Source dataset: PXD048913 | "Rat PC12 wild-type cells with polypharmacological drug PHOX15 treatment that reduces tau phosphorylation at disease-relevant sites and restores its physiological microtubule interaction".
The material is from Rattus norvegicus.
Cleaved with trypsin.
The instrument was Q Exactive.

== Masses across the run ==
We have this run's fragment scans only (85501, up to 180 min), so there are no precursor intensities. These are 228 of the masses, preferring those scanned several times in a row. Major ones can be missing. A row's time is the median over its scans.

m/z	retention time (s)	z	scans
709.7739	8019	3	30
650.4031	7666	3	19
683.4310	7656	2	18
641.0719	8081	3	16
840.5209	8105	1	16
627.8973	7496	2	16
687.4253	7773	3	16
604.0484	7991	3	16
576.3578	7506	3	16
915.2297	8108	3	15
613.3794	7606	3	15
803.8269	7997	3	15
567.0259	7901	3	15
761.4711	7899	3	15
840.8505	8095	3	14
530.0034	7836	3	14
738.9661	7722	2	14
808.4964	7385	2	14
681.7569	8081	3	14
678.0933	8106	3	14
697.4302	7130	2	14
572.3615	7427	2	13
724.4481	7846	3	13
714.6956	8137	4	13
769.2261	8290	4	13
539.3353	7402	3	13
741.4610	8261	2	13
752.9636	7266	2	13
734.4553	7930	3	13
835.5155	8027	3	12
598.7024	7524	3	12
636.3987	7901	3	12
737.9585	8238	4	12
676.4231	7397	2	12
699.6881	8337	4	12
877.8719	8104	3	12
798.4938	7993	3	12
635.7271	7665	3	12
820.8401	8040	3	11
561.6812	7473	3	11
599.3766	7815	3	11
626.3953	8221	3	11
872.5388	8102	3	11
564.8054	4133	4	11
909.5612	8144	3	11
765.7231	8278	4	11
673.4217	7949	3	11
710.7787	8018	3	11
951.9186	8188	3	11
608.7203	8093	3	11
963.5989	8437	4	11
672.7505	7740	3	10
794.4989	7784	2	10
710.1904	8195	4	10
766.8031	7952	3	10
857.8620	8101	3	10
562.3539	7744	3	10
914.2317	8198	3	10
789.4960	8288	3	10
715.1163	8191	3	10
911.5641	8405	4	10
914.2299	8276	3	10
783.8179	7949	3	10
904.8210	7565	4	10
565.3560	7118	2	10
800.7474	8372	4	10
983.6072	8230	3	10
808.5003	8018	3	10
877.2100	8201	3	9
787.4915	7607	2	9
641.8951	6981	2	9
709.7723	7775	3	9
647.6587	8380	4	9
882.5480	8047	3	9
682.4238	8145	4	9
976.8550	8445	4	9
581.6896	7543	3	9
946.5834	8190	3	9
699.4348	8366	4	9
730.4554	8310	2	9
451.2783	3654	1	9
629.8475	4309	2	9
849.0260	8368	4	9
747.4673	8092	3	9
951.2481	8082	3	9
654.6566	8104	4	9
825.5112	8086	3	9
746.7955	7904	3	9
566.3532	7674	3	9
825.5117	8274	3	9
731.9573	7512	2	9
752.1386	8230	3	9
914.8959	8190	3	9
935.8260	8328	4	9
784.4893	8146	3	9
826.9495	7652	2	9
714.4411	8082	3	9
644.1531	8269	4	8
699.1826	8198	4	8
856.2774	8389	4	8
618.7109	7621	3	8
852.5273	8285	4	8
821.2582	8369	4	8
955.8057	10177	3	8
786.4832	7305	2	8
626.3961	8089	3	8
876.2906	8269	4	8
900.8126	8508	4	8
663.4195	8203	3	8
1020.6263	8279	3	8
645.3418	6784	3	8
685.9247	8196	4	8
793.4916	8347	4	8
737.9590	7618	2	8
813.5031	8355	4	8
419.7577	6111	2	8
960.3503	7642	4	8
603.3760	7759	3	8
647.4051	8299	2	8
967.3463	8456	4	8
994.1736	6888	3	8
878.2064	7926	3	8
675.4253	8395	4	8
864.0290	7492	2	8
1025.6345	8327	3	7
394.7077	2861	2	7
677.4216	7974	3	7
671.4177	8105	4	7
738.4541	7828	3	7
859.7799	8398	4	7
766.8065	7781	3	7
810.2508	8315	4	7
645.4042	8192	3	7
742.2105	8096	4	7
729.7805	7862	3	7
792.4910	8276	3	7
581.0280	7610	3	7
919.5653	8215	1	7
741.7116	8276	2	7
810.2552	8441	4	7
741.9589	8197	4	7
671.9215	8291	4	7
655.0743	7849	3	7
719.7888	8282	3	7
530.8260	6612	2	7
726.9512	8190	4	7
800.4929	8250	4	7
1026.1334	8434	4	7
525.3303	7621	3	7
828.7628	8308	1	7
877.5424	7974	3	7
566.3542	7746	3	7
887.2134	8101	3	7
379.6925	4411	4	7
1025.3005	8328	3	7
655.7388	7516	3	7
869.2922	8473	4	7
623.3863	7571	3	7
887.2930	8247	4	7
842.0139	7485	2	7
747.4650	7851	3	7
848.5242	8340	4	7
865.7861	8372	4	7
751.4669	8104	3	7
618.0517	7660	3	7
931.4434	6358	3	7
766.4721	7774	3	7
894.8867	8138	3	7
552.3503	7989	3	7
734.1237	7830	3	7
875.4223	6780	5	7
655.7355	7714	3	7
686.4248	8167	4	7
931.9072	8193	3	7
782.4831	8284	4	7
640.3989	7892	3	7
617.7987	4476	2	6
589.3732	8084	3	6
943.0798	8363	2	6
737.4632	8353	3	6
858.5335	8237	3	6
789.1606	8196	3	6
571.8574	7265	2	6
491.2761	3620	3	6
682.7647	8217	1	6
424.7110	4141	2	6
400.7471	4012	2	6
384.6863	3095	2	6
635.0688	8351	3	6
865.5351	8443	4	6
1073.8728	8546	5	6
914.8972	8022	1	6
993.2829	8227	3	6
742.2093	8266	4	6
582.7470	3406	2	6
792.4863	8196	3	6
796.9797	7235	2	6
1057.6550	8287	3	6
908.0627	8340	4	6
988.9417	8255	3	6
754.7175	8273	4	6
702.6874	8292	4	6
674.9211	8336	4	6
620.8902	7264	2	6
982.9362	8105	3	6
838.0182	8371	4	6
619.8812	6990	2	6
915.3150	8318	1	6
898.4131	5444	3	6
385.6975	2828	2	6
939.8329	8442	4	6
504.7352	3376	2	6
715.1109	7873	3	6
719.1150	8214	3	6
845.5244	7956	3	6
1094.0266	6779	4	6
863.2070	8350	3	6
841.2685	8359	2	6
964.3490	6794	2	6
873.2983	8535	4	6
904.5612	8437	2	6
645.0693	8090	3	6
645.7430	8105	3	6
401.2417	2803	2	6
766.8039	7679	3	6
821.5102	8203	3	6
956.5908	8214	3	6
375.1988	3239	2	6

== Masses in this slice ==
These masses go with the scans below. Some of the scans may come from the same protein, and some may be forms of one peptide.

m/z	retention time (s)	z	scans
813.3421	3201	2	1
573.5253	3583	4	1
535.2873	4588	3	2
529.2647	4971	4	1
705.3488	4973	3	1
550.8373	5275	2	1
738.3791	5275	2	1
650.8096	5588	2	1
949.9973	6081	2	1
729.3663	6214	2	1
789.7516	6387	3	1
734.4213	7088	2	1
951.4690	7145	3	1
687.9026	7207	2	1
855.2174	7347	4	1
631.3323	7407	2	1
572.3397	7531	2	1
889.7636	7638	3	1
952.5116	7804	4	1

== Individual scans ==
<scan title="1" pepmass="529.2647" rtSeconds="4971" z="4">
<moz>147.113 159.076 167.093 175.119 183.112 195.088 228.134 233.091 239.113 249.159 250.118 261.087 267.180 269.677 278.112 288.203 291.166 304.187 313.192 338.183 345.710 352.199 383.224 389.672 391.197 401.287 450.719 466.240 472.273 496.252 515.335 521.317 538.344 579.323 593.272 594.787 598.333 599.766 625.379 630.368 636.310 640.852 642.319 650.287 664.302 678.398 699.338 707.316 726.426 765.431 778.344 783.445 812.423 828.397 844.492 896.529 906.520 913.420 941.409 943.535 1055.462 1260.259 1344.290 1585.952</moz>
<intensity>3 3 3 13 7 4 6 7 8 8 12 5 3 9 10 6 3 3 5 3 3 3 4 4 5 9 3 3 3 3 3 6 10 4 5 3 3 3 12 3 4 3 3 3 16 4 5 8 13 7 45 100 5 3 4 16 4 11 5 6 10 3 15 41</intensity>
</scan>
Marked peaks:
  175.119 y1+ +R
  288.203 y2+ +L
  401.287 y3+ +L
  538.344 y4+ +H
  269.677 y4++
  625.379 y5+ +S
  313.192 y5++
  726.426 y6+ +T
  783.445 y7+ +G
  896.529 y8+ +L
  664.302 b6+
  778.344 b7+ +N
  389.672 b7++
  941.409 b8+ +Y
  1055.462 b9+ +N
  521.317 y4-NH3+
  304.187 y5-H2O++
  765.431 y7-H2O+
  383.224 y7-H2O++
  636.310 a6+
  913.420 a8+
  159.076 int. GT
  250.118 int. NY-CO
  278.112 int. NY
  338.183 int. SHL
  391.197 int. NYL
Best hit: AGSRYENYNYLGTSHLLR
Posterior probability: 99%
From: Cytochrome b-c1 complex subunit 2, mitochondrial (Uqcrc2, P32551)

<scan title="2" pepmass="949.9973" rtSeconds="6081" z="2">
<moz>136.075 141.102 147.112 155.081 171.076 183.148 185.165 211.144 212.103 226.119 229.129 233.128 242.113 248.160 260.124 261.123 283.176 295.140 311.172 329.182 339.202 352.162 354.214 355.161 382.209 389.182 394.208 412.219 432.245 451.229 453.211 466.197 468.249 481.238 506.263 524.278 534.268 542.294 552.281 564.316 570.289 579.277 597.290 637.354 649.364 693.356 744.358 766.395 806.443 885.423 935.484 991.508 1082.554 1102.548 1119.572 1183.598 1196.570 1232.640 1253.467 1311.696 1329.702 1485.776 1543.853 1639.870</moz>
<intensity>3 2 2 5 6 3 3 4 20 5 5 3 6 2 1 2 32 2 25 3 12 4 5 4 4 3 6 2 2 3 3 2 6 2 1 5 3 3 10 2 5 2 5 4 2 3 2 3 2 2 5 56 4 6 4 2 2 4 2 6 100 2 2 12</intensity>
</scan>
Marked peaks:
  147.112 y1+ +K
  248.160 y2+ +T
  524.278 y4+ +EF
  637.354 y5+ +L
  766.395 y6+ +E
  991.508 y8+ +PQ
  1119.572 y9+ +Q
  1232.640 y10+ +L
  1329.702 y11+ +P
  1485.776 y13+ +GV
  1639.870 y15+ +PG
  260.124 b3+ +TSA
  570.289 b7+
  506.263 y4-H2O+
  1102.548 y9-NH3+
  1311.696 y11-H2O+
  171.076 b2-H2O+
  242.113 b3-H2O+
  453.211 b6-H2O+
  552.281 b7-H2O+
  542.294 a7+
  155.081 int. PG
  183.148 int. PL-CO
  211.144 int. PL
  212.103 int. PGG
  226.119 int. QP
  311.172 int. PGGV
  339.202 int. PLQ
  355.161 int. PQE
  564.316 int. PLQPQ
  597.290 int. PQELE
  693.356 int. PLQPQE
  744.358 int. PQELEF
Best hit: TSAPGGVPLQPQELEFTK
Posterior probability: 99%
From: Cytochrome b-c1 complex subunit 2, mitochondrial (Uqcrc2, P32551)

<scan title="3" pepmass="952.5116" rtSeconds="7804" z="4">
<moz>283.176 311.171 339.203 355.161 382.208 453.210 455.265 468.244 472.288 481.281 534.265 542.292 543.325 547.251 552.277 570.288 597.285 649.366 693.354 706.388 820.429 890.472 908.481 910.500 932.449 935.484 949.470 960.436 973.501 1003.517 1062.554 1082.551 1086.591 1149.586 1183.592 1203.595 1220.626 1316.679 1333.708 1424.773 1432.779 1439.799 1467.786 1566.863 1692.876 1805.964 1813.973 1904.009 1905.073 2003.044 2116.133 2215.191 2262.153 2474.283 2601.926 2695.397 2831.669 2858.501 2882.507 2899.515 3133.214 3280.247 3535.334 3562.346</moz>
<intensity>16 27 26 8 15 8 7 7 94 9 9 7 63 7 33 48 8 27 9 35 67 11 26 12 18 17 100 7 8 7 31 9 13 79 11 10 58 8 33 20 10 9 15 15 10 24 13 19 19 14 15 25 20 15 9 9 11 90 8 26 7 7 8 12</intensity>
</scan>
Marked peaks:
  472.288 y4+
  543.325 y5+ +A
  706.388 y6+ +Y
  820.429 y7+ +N
  949.470 y8+ +E
  1062.554 y9+ +L
  1149.586 y10+ +S
  1220.626 y11+ +A
  1333.708 y12+ +I
  1432.779 y13+ +V
  1813.973 y17+
  2899.515 y26+
  570.288 b7+
  908.481 b10+ +PLQ
  2262.153 b22+
  455.265 y4-NH3+
  932.449 y8-NH3+
  1203.595 y11-NH3+
  1316.679 y12-NH3+
  2882.507 y26-NH3+
  453.210 b6-H2O+
  552.277 b7-H2O+
  890.472 b10-H2O+
  542.292 a7+
  1904.009 parent++
  311.171 int. PGGV
  339.203 int. PLQ
  355.161 int. PQE
  382.208 int. LPNG
  468.244 int. PQEL
  597.285 int. PQELE
  693.354 int. PLQPQE
Best hit: TSAPGGVPLQPQELEFTKLPNGLVIASLENYAPLSR
Posterior probability: 90%
From: Cytochrome b-c1 complex subunit 2, mitochondrial (Uqcrc2, P32551)

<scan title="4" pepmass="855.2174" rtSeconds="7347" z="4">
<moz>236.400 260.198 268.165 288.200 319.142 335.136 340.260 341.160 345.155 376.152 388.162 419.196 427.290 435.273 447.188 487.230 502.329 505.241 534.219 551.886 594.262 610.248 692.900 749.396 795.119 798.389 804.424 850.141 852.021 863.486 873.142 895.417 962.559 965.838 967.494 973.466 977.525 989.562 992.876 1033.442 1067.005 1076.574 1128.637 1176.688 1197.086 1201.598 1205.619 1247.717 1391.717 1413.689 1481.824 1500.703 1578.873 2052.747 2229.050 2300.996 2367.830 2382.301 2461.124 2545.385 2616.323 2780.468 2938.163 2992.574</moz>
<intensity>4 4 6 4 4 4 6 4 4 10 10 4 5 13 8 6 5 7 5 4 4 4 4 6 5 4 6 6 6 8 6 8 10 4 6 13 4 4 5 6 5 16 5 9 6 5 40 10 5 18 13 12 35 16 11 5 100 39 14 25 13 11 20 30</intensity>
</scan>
Marked peaks:
  260.198 y2+ +LK
  502.329 y4+ +EL
  863.486 y7+ +FDV
  962.559 y8+ +V
  1176.688 y10+ +TL
  1247.717 y11+ +A
  692.900 y12++ +H
  1481.824 y13+ +P
  1578.873 y14+ +P
  2382.301 y23+
  2545.385 y24+ +Y
  340.260 b3+ +LII
  427.290 b4+ +S
  798.389 b16-H2O++
  268.165 int. PGI
  376.152 int. PDY
  447.188 int. PDYA
  610.248 int. PDYAY
Best hit: LIISPDYAYGATGHPGIIPPHATLVFDVELLK
Posterior probability: 90%
From: Peptidyl-prolyl cis-trans isomerase FKBP1A (Fkbp1a, Q62658)

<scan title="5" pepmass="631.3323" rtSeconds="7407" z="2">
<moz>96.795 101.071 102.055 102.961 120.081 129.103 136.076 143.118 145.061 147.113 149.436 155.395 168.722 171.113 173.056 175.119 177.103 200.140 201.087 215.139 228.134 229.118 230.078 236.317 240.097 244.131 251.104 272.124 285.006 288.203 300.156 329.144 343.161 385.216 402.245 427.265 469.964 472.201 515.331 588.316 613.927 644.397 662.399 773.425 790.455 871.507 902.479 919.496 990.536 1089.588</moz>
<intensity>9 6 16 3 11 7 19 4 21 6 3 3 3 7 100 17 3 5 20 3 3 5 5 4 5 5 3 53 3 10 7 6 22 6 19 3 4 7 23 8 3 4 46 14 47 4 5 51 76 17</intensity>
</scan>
Marked peaks:
  175.119 y1+ +R
  288.203 y2+ +I
  402.245 y3+ +N
  515.331 y4+ +L
  662.399 y5+ +F
  790.455 y6+ +Q
  919.496 y7+ +E
  990.536 y8+ +A
  173.056 b1+ +[Carbamyl]-E
  272.124 b2+ +V
  343.161 b3+ +A
  472.201 b4+ +E
  385.216 y3-NH3+
  773.425 y6-NH3+
  902.479 y7-NH3+
  145.061 a1+
  244.131 a2+
  143.118 int. VA-CO
  171.113 int. VA
  200.140 int. LN-CO
  201.087 int. AE
  228.134 int. LN
  300.156 int. VAE
  329.144 int. AEQ
  101.071 imm. Q
  102.055 imm. E
  120.081 imm. F
Best hit: [Carbamyl]-EVAEQFLNIR
Posterior probability: 90%
From: Cytochrome b-c1 complex subunit 2, mitochondrial (Uqcrc2, P32551)

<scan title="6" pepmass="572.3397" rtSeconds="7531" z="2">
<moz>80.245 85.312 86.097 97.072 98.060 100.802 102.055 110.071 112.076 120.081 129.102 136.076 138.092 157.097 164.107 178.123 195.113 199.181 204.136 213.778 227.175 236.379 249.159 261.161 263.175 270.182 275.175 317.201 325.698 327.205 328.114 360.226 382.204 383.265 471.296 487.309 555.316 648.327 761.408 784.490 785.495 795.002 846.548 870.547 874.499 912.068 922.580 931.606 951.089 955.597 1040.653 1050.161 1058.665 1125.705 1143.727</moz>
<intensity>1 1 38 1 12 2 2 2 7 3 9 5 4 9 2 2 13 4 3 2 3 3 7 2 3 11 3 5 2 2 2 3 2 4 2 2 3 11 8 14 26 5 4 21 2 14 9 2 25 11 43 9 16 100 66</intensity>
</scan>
Marked peaks:
  204.136 y2+ +GK
  648.327 y7+
  761.408 y8+ +I
  874.499 y9+ +I
  157.097 b1+ +[Carbamyl]-I
  270.182 b2+ +L
  383.265 b3+ +I
  129.102 a1+
  86.097 imm. L/I
Best hit: [Carbamyl]-ILIIGNSSVGK
Posterior probability: 20%
Also possible: [Carbamyl]-LLIIGNSSVGK, probability 20%; [Carbamyl]-LLLIGNSSVGK, probability 20%
From: Ras-related protein Rab-3C (Rab3c, P62824) (or a close relative), if the peptide is right

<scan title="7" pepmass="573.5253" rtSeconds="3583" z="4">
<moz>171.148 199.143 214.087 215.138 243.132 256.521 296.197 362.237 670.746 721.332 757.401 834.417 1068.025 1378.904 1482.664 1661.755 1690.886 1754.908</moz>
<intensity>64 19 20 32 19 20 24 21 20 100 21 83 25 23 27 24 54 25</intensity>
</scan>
Marked peaks:
  362.237 y3+ +KSK
  721.332 y6+ +DED
  834.417 y7+ +I
  1482.664 y13+
  199.143 b2+ +VV
  171.148 a2+
Best hit: VVKQPC[Carbamidomethyl]PSESDMVIDEDKSK
Posterior probability: 90%
From: PC4 and SFRS1-interacting protein (Psip1, Q812D1)

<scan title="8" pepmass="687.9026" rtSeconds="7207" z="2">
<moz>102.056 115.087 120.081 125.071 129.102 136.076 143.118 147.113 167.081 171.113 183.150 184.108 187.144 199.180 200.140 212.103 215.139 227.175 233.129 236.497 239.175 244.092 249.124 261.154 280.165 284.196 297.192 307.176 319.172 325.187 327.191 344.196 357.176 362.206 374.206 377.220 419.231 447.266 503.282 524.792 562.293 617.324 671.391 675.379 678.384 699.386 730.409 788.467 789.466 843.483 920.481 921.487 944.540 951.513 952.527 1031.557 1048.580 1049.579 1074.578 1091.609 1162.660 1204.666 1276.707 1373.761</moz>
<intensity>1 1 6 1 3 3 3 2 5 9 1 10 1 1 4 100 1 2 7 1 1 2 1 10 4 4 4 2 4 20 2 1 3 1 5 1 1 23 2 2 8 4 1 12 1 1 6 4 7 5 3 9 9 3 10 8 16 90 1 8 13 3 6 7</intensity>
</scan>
Marked peaks:
  147.113 y1+ +K
  261.154 y2+ +N
  503.282 y4+ +EI
  617.324 y5+ +N
  730.409 y6+ +I
  944.540 y8+ +TL
  1091.609 y9+ +F
  171.113 b2+ +VA
  284.196 b3+ +I
  129.102 y1-H2O+
  1074.578 y9-NH3+
  143.118 a2+
  102.056 imm. E
  120.081 imm. F
Best hit: VAIFTLINEINK
Posterior probability: 90%
From: Tripartite motif-containing 33 (Trim33, A0ABK0M0K4)

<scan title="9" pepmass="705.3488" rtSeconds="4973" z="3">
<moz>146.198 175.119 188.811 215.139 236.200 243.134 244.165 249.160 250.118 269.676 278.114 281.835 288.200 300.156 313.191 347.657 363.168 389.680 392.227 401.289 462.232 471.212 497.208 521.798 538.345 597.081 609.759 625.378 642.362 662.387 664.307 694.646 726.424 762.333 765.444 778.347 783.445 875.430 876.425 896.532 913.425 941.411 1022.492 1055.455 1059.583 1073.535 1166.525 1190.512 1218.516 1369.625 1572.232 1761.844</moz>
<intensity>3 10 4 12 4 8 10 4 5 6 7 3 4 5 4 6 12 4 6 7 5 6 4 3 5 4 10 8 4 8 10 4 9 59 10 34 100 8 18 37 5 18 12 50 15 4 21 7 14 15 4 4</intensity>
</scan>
The same neutral mass as scan 1, at another charge and at about the same time. Shared peaks include scan 1's y3+, y4+, y4++, y5+, y5++, y6+, y7+ and y8+.
Marked peaks:
  175.119 y1+ +R
  288.200 y2+ +L
  401.289 y3+ +L
  538.345 y4+ +H
  269.676 y4++
  625.378 y5+ +S
  313.191 y5++
  726.424 y6+ +T
  783.445 y7+ +G
  392.227 y7++
  896.532 y8+ +L
  1059.583 y9+ +Y
  664.307 b6+
  778.347 b7+ +N
  389.680 b7++
  941.411 b8+ +Y
  471.212 b8++
  1055.455 b9+ +N
  1218.516 b10+ +Y
  609.759 b10++
  765.444 y7-H2O+
  250.118 int. NY-CO
  278.114 int. NY
Best hit: AGSRYENYNYLGTSHLLR
Posterior probability: 99%
From: Cytochrome b-c1 complex subunit 2, mitochondrial (Uqcrc2, P32551)

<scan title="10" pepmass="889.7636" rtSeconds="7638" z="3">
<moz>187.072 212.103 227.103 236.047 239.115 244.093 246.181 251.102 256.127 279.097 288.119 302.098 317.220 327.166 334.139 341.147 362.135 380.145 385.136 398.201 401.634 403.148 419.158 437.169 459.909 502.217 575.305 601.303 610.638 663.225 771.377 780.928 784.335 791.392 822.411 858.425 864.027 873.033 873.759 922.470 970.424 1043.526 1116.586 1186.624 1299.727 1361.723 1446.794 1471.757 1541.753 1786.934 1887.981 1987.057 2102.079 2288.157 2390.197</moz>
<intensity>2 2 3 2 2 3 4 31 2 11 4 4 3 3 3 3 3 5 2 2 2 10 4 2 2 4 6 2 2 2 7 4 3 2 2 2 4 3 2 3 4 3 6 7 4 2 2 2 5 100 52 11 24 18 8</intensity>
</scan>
Marked peaks:
  246.181 y2+ +VK
  317.220 y3+ +A
  575.305 y5+ +EE
  1299.727 y12+
  1446.794 y13+ +F
  780.928 y14++ +N
  1786.934 y16+ +PE
  1887.981 y17+ +T
  1987.057 y18+ +V
  2102.079 y19+ +D
  2288.157 y21+ +GE
  279.097 b2+ +DY
  380.145 b3+ +T
  437.169 b4+ +G
  362.135 b3-H2O+
  419.158 b4-H2O+
  663.225 b6-H2O+
  251.102 a2+
  187.072 int. GE
  227.103 int. PE
  244.093 int. EN
  288.119 int. TGE
  302.098 int. GED
  341.147 int. PEN
  403.148 int. TGED
Best hit: DYTGEDVTPENFLAVLRGDEEAVK
Posterior probability: 99%
From: Legumain (Lgmn, Q9R0J8)

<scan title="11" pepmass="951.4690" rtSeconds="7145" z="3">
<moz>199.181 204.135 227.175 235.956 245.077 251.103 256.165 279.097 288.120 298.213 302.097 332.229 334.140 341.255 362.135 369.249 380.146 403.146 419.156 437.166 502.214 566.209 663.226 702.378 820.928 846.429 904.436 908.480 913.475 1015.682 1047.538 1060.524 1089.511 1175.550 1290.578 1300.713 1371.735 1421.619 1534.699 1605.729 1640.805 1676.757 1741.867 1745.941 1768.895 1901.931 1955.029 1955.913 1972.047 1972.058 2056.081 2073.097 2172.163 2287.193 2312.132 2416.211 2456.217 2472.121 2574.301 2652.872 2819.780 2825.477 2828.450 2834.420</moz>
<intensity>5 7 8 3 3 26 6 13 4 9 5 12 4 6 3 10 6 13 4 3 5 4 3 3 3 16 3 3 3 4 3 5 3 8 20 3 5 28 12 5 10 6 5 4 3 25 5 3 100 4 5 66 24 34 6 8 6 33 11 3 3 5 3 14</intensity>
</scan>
Compared with scan 10, this peptide measures about 185.12 Da heavier. Shared peaks include scan 10's b2+, b3+ and b4+. Moved by the same mass: that scan's y16+ to 1972.047 (y18+ here), y17+ to 2073.097 (y19+ here), y18+ to 2172.163 (y20+ here), y19+ to 2287.193 (y21+ here).
Marked peaks:
  204.135 y2+ +GK
  332.229 y3+ +K
  1300.713 y12+
  1745.941 y16+
  1972.047 y18+ +PE
  2073.097 y19+ +T
  2172.163 y20+ +V
  2287.193 y21+ +D
  2574.301 y24+ +TGE
  279.097 b2+ +DY
  380.146 b3+ +T
  437.166 b4+ +G
  566.209 b5+ +E
  1955.029 y18-NH3+
  2056.081 y19-NH3+
  2456.217 y23-NH3+
  362.135 b3-H2O+
  419.156 b4-H2O+
  663.226 b6-H2O+
  251.103 a2+
  245.077 int. ED
  288.120 int. TGE
  302.097 int. GED
  403.146 int. TGED
Best hit: DYTGEDVTPENFLAVLRGDEEAVKGK
Posterior probability: 90%
From: Legumain (Lgmn, Q9R0J8)

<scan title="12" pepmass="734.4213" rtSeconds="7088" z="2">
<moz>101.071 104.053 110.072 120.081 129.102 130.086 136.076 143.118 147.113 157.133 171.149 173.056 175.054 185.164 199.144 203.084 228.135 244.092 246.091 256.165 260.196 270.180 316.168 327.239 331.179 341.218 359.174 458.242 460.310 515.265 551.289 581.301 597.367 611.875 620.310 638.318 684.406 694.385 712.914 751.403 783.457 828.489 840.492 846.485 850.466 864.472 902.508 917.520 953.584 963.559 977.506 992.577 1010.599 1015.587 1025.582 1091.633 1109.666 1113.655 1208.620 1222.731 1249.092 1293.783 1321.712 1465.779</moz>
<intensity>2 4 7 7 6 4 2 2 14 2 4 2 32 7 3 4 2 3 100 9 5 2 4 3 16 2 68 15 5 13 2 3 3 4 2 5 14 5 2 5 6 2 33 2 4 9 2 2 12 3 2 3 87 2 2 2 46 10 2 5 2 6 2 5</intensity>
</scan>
Marked peaks:
  147.113 y1+ +K
  260.196 y2+ +L
  460.310 y4+ +SI
  597.367 y5+ +H
  684.406 y6+ +S
  783.457 y7+ +V
  840.492 y8+ +G
  953.584 y9+ +L
  1010.599 y10+ +G
  1109.666 y11+ +V
  1222.731 y12+ +L
  611.875 y12++
  1293.783 y13+ +A
  175.054 b1+ +[Carbamyl]-M
  246.091 b2+ +A
  359.174 b3+ +L
  458.242 b4+ +V
  515.265 b5+ +G
  1321.712 b13+
  129.102 y1-H2O+
  130.086 y1-NH3+
  992.577 y10-H2O+
  331.179 a3+
  228.135 int. GLG
  270.180 int. LVG
  341.218 int. ALVG
  104.053 imm. M
  110.072 imm. H
Best hit: [Carbamyl]-MALVGLGVSHSILK
Posterior probability: 90%
From: Cytochrome b-c1 complex subunit 2, mitochondrial (Uqcrc2, P32551)

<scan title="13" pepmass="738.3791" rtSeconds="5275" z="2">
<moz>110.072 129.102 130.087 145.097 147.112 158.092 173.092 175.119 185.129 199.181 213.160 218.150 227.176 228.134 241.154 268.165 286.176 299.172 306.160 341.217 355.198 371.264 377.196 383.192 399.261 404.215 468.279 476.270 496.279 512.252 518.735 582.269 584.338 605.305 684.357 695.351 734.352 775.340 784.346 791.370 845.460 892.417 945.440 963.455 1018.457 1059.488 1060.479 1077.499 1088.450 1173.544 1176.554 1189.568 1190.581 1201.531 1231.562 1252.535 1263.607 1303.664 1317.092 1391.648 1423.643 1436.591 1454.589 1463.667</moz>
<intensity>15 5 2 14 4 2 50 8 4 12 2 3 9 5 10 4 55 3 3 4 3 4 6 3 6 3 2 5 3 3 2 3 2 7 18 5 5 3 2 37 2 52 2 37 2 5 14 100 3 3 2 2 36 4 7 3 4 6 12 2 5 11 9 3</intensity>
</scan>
Marked peaks:
  175.119 y1+ +R
  306.160 y2+ +M
  377.196 y3+ +A
  476.270 y4+ +V
  605.305 y5+ +E
  734.352 y6+ +E
  791.370 y7+ +G
  892.417 y8+ +T
  963.455 y9+ +A
  1077.499 y10+ +N
  1190.581 y11+ +I
  1303.664 y12+ +L
  173.092 b2+ +TA
  286.176 b3+ +L
  399.261 b4+ +I
  584.338 b6+ +NA
  158.092 y1-NH3+
  945.440 y9-H2O+
  1059.488 y10-H2O+
  1060.479 y10-NH3+
  268.165 b3-H2O+
  496.279 b5-NH3+
  145.097 a2+
  371.264 a4+
  185.129 int. AL
  199.181 int. LI-CO
  227.176 int. LI
  228.134 int. IN
  299.172 int. INA
  341.217 int. LIN
Best hit: TALINATGEEVAMR
Posterior probability: 99%
From: Prelamin-A/C (Lmna, P48679)

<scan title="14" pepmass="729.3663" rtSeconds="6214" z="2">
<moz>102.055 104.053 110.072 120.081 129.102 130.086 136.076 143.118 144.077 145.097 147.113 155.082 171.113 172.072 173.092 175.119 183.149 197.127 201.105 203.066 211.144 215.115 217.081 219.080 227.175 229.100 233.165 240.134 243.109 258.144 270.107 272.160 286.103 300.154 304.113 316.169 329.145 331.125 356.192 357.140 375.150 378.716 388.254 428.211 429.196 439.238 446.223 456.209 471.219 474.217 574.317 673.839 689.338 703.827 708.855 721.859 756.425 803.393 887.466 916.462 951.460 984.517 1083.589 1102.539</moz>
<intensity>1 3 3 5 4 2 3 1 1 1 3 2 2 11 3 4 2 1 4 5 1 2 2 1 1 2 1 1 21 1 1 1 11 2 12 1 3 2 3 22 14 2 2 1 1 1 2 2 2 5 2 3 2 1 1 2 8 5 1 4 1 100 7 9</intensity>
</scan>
Marked peaks:
  175.119 y1+ +R
  756.425 y6+
  378.716 y6++
  887.466 y7+ +M
  984.517 y8+ +P
  1083.589 y9+ +V
  203.066 b2+ +SD
  304.113 b3+ +T
  375.150 b4+ +A
  474.217 b5+ +V
  286.103 b3-H2O+
  357.140 b4-H2O+
  456.209 b5-H2O+
  446.223 a5+
  143.118 int. AV-CO
  145.097 int. TA-CO
  155.082 int. TA-H2O
  171.113 int. AV
  173.092 int. TA
  183.149 int. PL-CO
  197.127 int. VP
  201.105 int. PM-CO
  211.144 int. PL
  217.081 int. DT
  227.175 int. LL
  229.100 int. PM
  272.160 int. TAV
  439.238 int. PMPL
  102.055 imm. E
  104.053 imm. M
Best hit: SDTAVPMPLLEER
Posterior probability: 99%
From: Queuosine 5'-phosphate N-glycosylase/hydrolase (Qng1, A6KAK3)

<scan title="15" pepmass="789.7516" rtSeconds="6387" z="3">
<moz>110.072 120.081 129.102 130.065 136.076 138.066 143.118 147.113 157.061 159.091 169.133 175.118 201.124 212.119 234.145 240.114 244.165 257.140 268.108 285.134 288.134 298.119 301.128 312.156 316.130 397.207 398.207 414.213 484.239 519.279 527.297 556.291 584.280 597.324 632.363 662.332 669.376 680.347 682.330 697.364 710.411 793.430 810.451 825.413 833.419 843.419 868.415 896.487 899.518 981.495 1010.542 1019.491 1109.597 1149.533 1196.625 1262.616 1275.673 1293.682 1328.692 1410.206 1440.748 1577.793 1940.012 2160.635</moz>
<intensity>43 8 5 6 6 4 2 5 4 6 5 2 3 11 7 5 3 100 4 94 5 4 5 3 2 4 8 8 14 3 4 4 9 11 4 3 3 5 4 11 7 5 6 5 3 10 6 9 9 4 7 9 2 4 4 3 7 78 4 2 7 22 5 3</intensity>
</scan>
Marked peaks:
  147.113 y1+ +K
  244.165 y2+ +P
  519.279 y5+ +SST
  632.363 y6+ +I
  899.518 y9+ +PAV
  1328.692 y13+
  843.419 b7+
  129.102 y1-H2O+
  825.413 b7-H2O+
  110.072 imm. H
  120.081 imm. F
Best hit: FLHMLSNPVDLSNPAVISSTPK
Posterior probability: 80%
Also possible: FHLMLSNPVDLSNPAVISSTPK, probability 5%
From: Ral GTPase-activating protein subunit beta (Ralgapb, P86410), if the peptide is right
Probable second peptide in the scan: HFPSVNWLISYSK/2 at m/z 789.41, with y2+ 234.145, b2+ 285.134, y3+ 397.207, y4+ 484.239, y5+ 597.324, b6+ 682.330, y6+ 710.411, b7+ 868.415, y7+ 896.487, b8+ 981.495, y9+ 1109.597, y10+ 1196.625, y11+ 1293.682, y12+ 1440.748

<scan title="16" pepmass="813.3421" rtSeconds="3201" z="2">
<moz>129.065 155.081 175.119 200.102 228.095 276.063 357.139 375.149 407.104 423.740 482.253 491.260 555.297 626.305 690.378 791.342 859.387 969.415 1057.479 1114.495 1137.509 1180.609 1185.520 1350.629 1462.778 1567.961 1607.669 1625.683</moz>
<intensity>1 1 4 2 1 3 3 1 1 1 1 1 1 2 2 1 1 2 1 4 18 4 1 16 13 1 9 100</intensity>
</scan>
Marked peaks:
  175.119 y1+ +R
  690.378 y6+
  423.740 y7++ +R
  1350.629 y11+
  276.063 b2+ +C[Carbamidomethyl]D
  407.104 b3+ +M
  1625.683 parent+
Best hit: C[Carbamidomethyl]DMEDERVVSTER
Posterior probability: 90%
From: Ras-related protein Rab-3C (Rab3c, P62824)

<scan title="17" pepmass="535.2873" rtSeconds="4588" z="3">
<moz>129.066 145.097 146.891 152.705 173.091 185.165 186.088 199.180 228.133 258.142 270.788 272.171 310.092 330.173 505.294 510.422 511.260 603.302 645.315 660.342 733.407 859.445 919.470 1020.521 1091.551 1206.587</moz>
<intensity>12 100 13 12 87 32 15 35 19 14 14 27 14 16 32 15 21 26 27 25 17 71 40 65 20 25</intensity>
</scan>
Against scan 13, this peptide measures about 128.10 Da heavier. The peaks in common include scan 13's b2+. Shifted by that mass: scan 13's y3+ to 505.294 (y4+ here), y5+ to 733.407 (y6+ here), y7+ to 919.470 (y8+ here), y8+ to 1020.521 (y9+ here), y9+ to 1091.551 (y10+ here).
Marked peaks:
  505.294 y4+
  733.407 y6+ +EV
  919.470 y8+ +GE
  1020.521 y9+ +T
  1091.551 y10+ +A
  603.302 y11++ +N
  173.091 b2+ +TA
  145.097 a2+
  186.088 int. NA
  228.133 int. IN
Best hit: TALINATGEEVAMRK
Posterior probability: 99%
From: Prelamin-A/C (Lmna, P48679)

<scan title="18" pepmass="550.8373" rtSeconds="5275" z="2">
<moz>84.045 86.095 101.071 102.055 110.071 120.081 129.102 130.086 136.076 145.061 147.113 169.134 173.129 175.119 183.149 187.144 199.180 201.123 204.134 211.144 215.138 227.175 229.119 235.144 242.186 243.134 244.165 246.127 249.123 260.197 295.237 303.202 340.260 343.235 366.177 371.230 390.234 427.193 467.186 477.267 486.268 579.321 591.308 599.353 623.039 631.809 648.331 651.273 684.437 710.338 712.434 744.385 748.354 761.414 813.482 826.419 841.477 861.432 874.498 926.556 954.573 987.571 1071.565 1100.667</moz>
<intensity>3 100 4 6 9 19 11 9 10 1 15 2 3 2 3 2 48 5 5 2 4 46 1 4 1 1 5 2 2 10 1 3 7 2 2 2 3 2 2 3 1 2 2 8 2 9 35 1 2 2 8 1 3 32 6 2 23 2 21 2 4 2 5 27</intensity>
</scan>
Marked peaks:
  147.113 y1+ +K
  204.134 y2+ +G
  303.202 y3+ +V
  390.234 y4+ +S
  477.267 y5+ +S
  591.308 y6+ +N
  648.331 y7+ +G
  761.414 y8+ +I
  874.498 y9+ +I
  227.175 b2+ +LL
  340.260 b3+ +I
  129.102 y1-H2O+
  130.086 y1-NH3+
  744.385 y8-NH3+
  199.180 a2+
  1100.667 parent+
  86.095 imm. L/I
Best hit: LLIIGNSSVGK
Posterior probability: 40%
Also possible: LLLIGNSSVGK, probability 40%; ILIIGNSSVGK, probability 20%
From: Ras-related protein Rab-3C (Rab3c, P62824) (or a close relative)

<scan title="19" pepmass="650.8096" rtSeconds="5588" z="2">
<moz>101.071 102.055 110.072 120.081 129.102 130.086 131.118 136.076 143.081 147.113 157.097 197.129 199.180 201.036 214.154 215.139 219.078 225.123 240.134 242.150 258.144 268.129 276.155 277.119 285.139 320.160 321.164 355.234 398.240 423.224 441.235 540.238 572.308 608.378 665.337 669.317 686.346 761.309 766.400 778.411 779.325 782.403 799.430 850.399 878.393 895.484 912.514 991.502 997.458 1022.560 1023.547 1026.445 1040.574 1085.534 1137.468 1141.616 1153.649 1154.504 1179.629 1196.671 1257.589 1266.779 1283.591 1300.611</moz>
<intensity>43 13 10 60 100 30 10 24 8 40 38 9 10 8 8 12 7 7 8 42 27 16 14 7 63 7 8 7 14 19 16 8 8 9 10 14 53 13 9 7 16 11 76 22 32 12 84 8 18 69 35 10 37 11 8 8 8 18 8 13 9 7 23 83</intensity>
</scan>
Marked peaks: no assignments
Best hit: no peptide assigned

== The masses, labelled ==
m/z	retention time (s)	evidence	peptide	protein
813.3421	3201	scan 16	C[Carbamidomethyl]DMEDERVVSTER	Rab3c
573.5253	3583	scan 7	VVKQPC[Carbamidomethyl]PSESDMVIDEDKSK	Psip1
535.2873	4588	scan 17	TALINATGEEVAMRK	Lmna
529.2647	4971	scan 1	AGSRYENYNYLGTSHLLR	Uqcrc2
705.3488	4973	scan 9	AGSRYENYNYLGTSHLLR	Uqcrc2
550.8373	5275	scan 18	LLIIGNSSVGK (I or L uncertain)	Rab3c (or a close relative)
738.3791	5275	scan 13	TALINATGEEVAMR	Lmna
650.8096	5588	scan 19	unassigned	-
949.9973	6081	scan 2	TSAPGGVPLQPQELEFTK	Uqcrc2
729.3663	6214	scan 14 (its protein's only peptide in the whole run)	SDTAVPMPLLEER	Qng1 (rests on one peptide)
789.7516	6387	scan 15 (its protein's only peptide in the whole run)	FLHMLSNPVDLSNPAVISSTPK (uncertain)	Ralgapb, if the peptide is right (rests on one peptide)
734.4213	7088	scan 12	[Carbamyl]-MALVGLGVSHSILK	Uqcrc2
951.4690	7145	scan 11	DYTGEDVTPENFLAVLRGDEEAVKGK	Lgmn
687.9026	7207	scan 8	VAIFTLINEINK	Trim33
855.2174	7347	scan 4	LIISPDYAYGATGHPGIIPPHATLVFDVELLK	Fkbp1a
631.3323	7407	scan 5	[Carbamyl]-EVAEQFLNIR	Uqcrc2
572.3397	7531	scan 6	[Carbamyl]-ILIIGNSSVGK (only a guess)	Rab3c (or a close relative), if the peptide is right
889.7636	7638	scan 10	DYTGEDVTPENFLAVLRGDEEAVK	Lgmn
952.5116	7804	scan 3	TSAPGGVPLQPQELEFTKLPNGLVIASLENYAPLSR	Uqcrc2

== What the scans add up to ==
- Scans 1, 2, 3, 5, 9 and 12: 5 peptides of Cytochrome b-c1 complex subunit 2, mitochondrial (Uqcrc2, P32551). These scans cover residues 24-59, 66-83 and 217-240 of its 452 residues.
- Scans 10 and 11: 2 peptides of Legumain (Lgmn, Q9R0J8). These scans cover residues 104-129 of its 435 residues.
- Scans 13 and 17: 2 peptides of Prelamin-A/C (Lmna, P48679). These scans cover residues 528-542 of its 665 residues.
- Scans 16 and 18: 2 peptides of Ras-related protein Rab-3C (Rab3c, P62824). These scans cover residues 33-43 and 145-157 of its 227 residues. 1 of the peptides could also come from a close relative. Scan 6 may belong here too.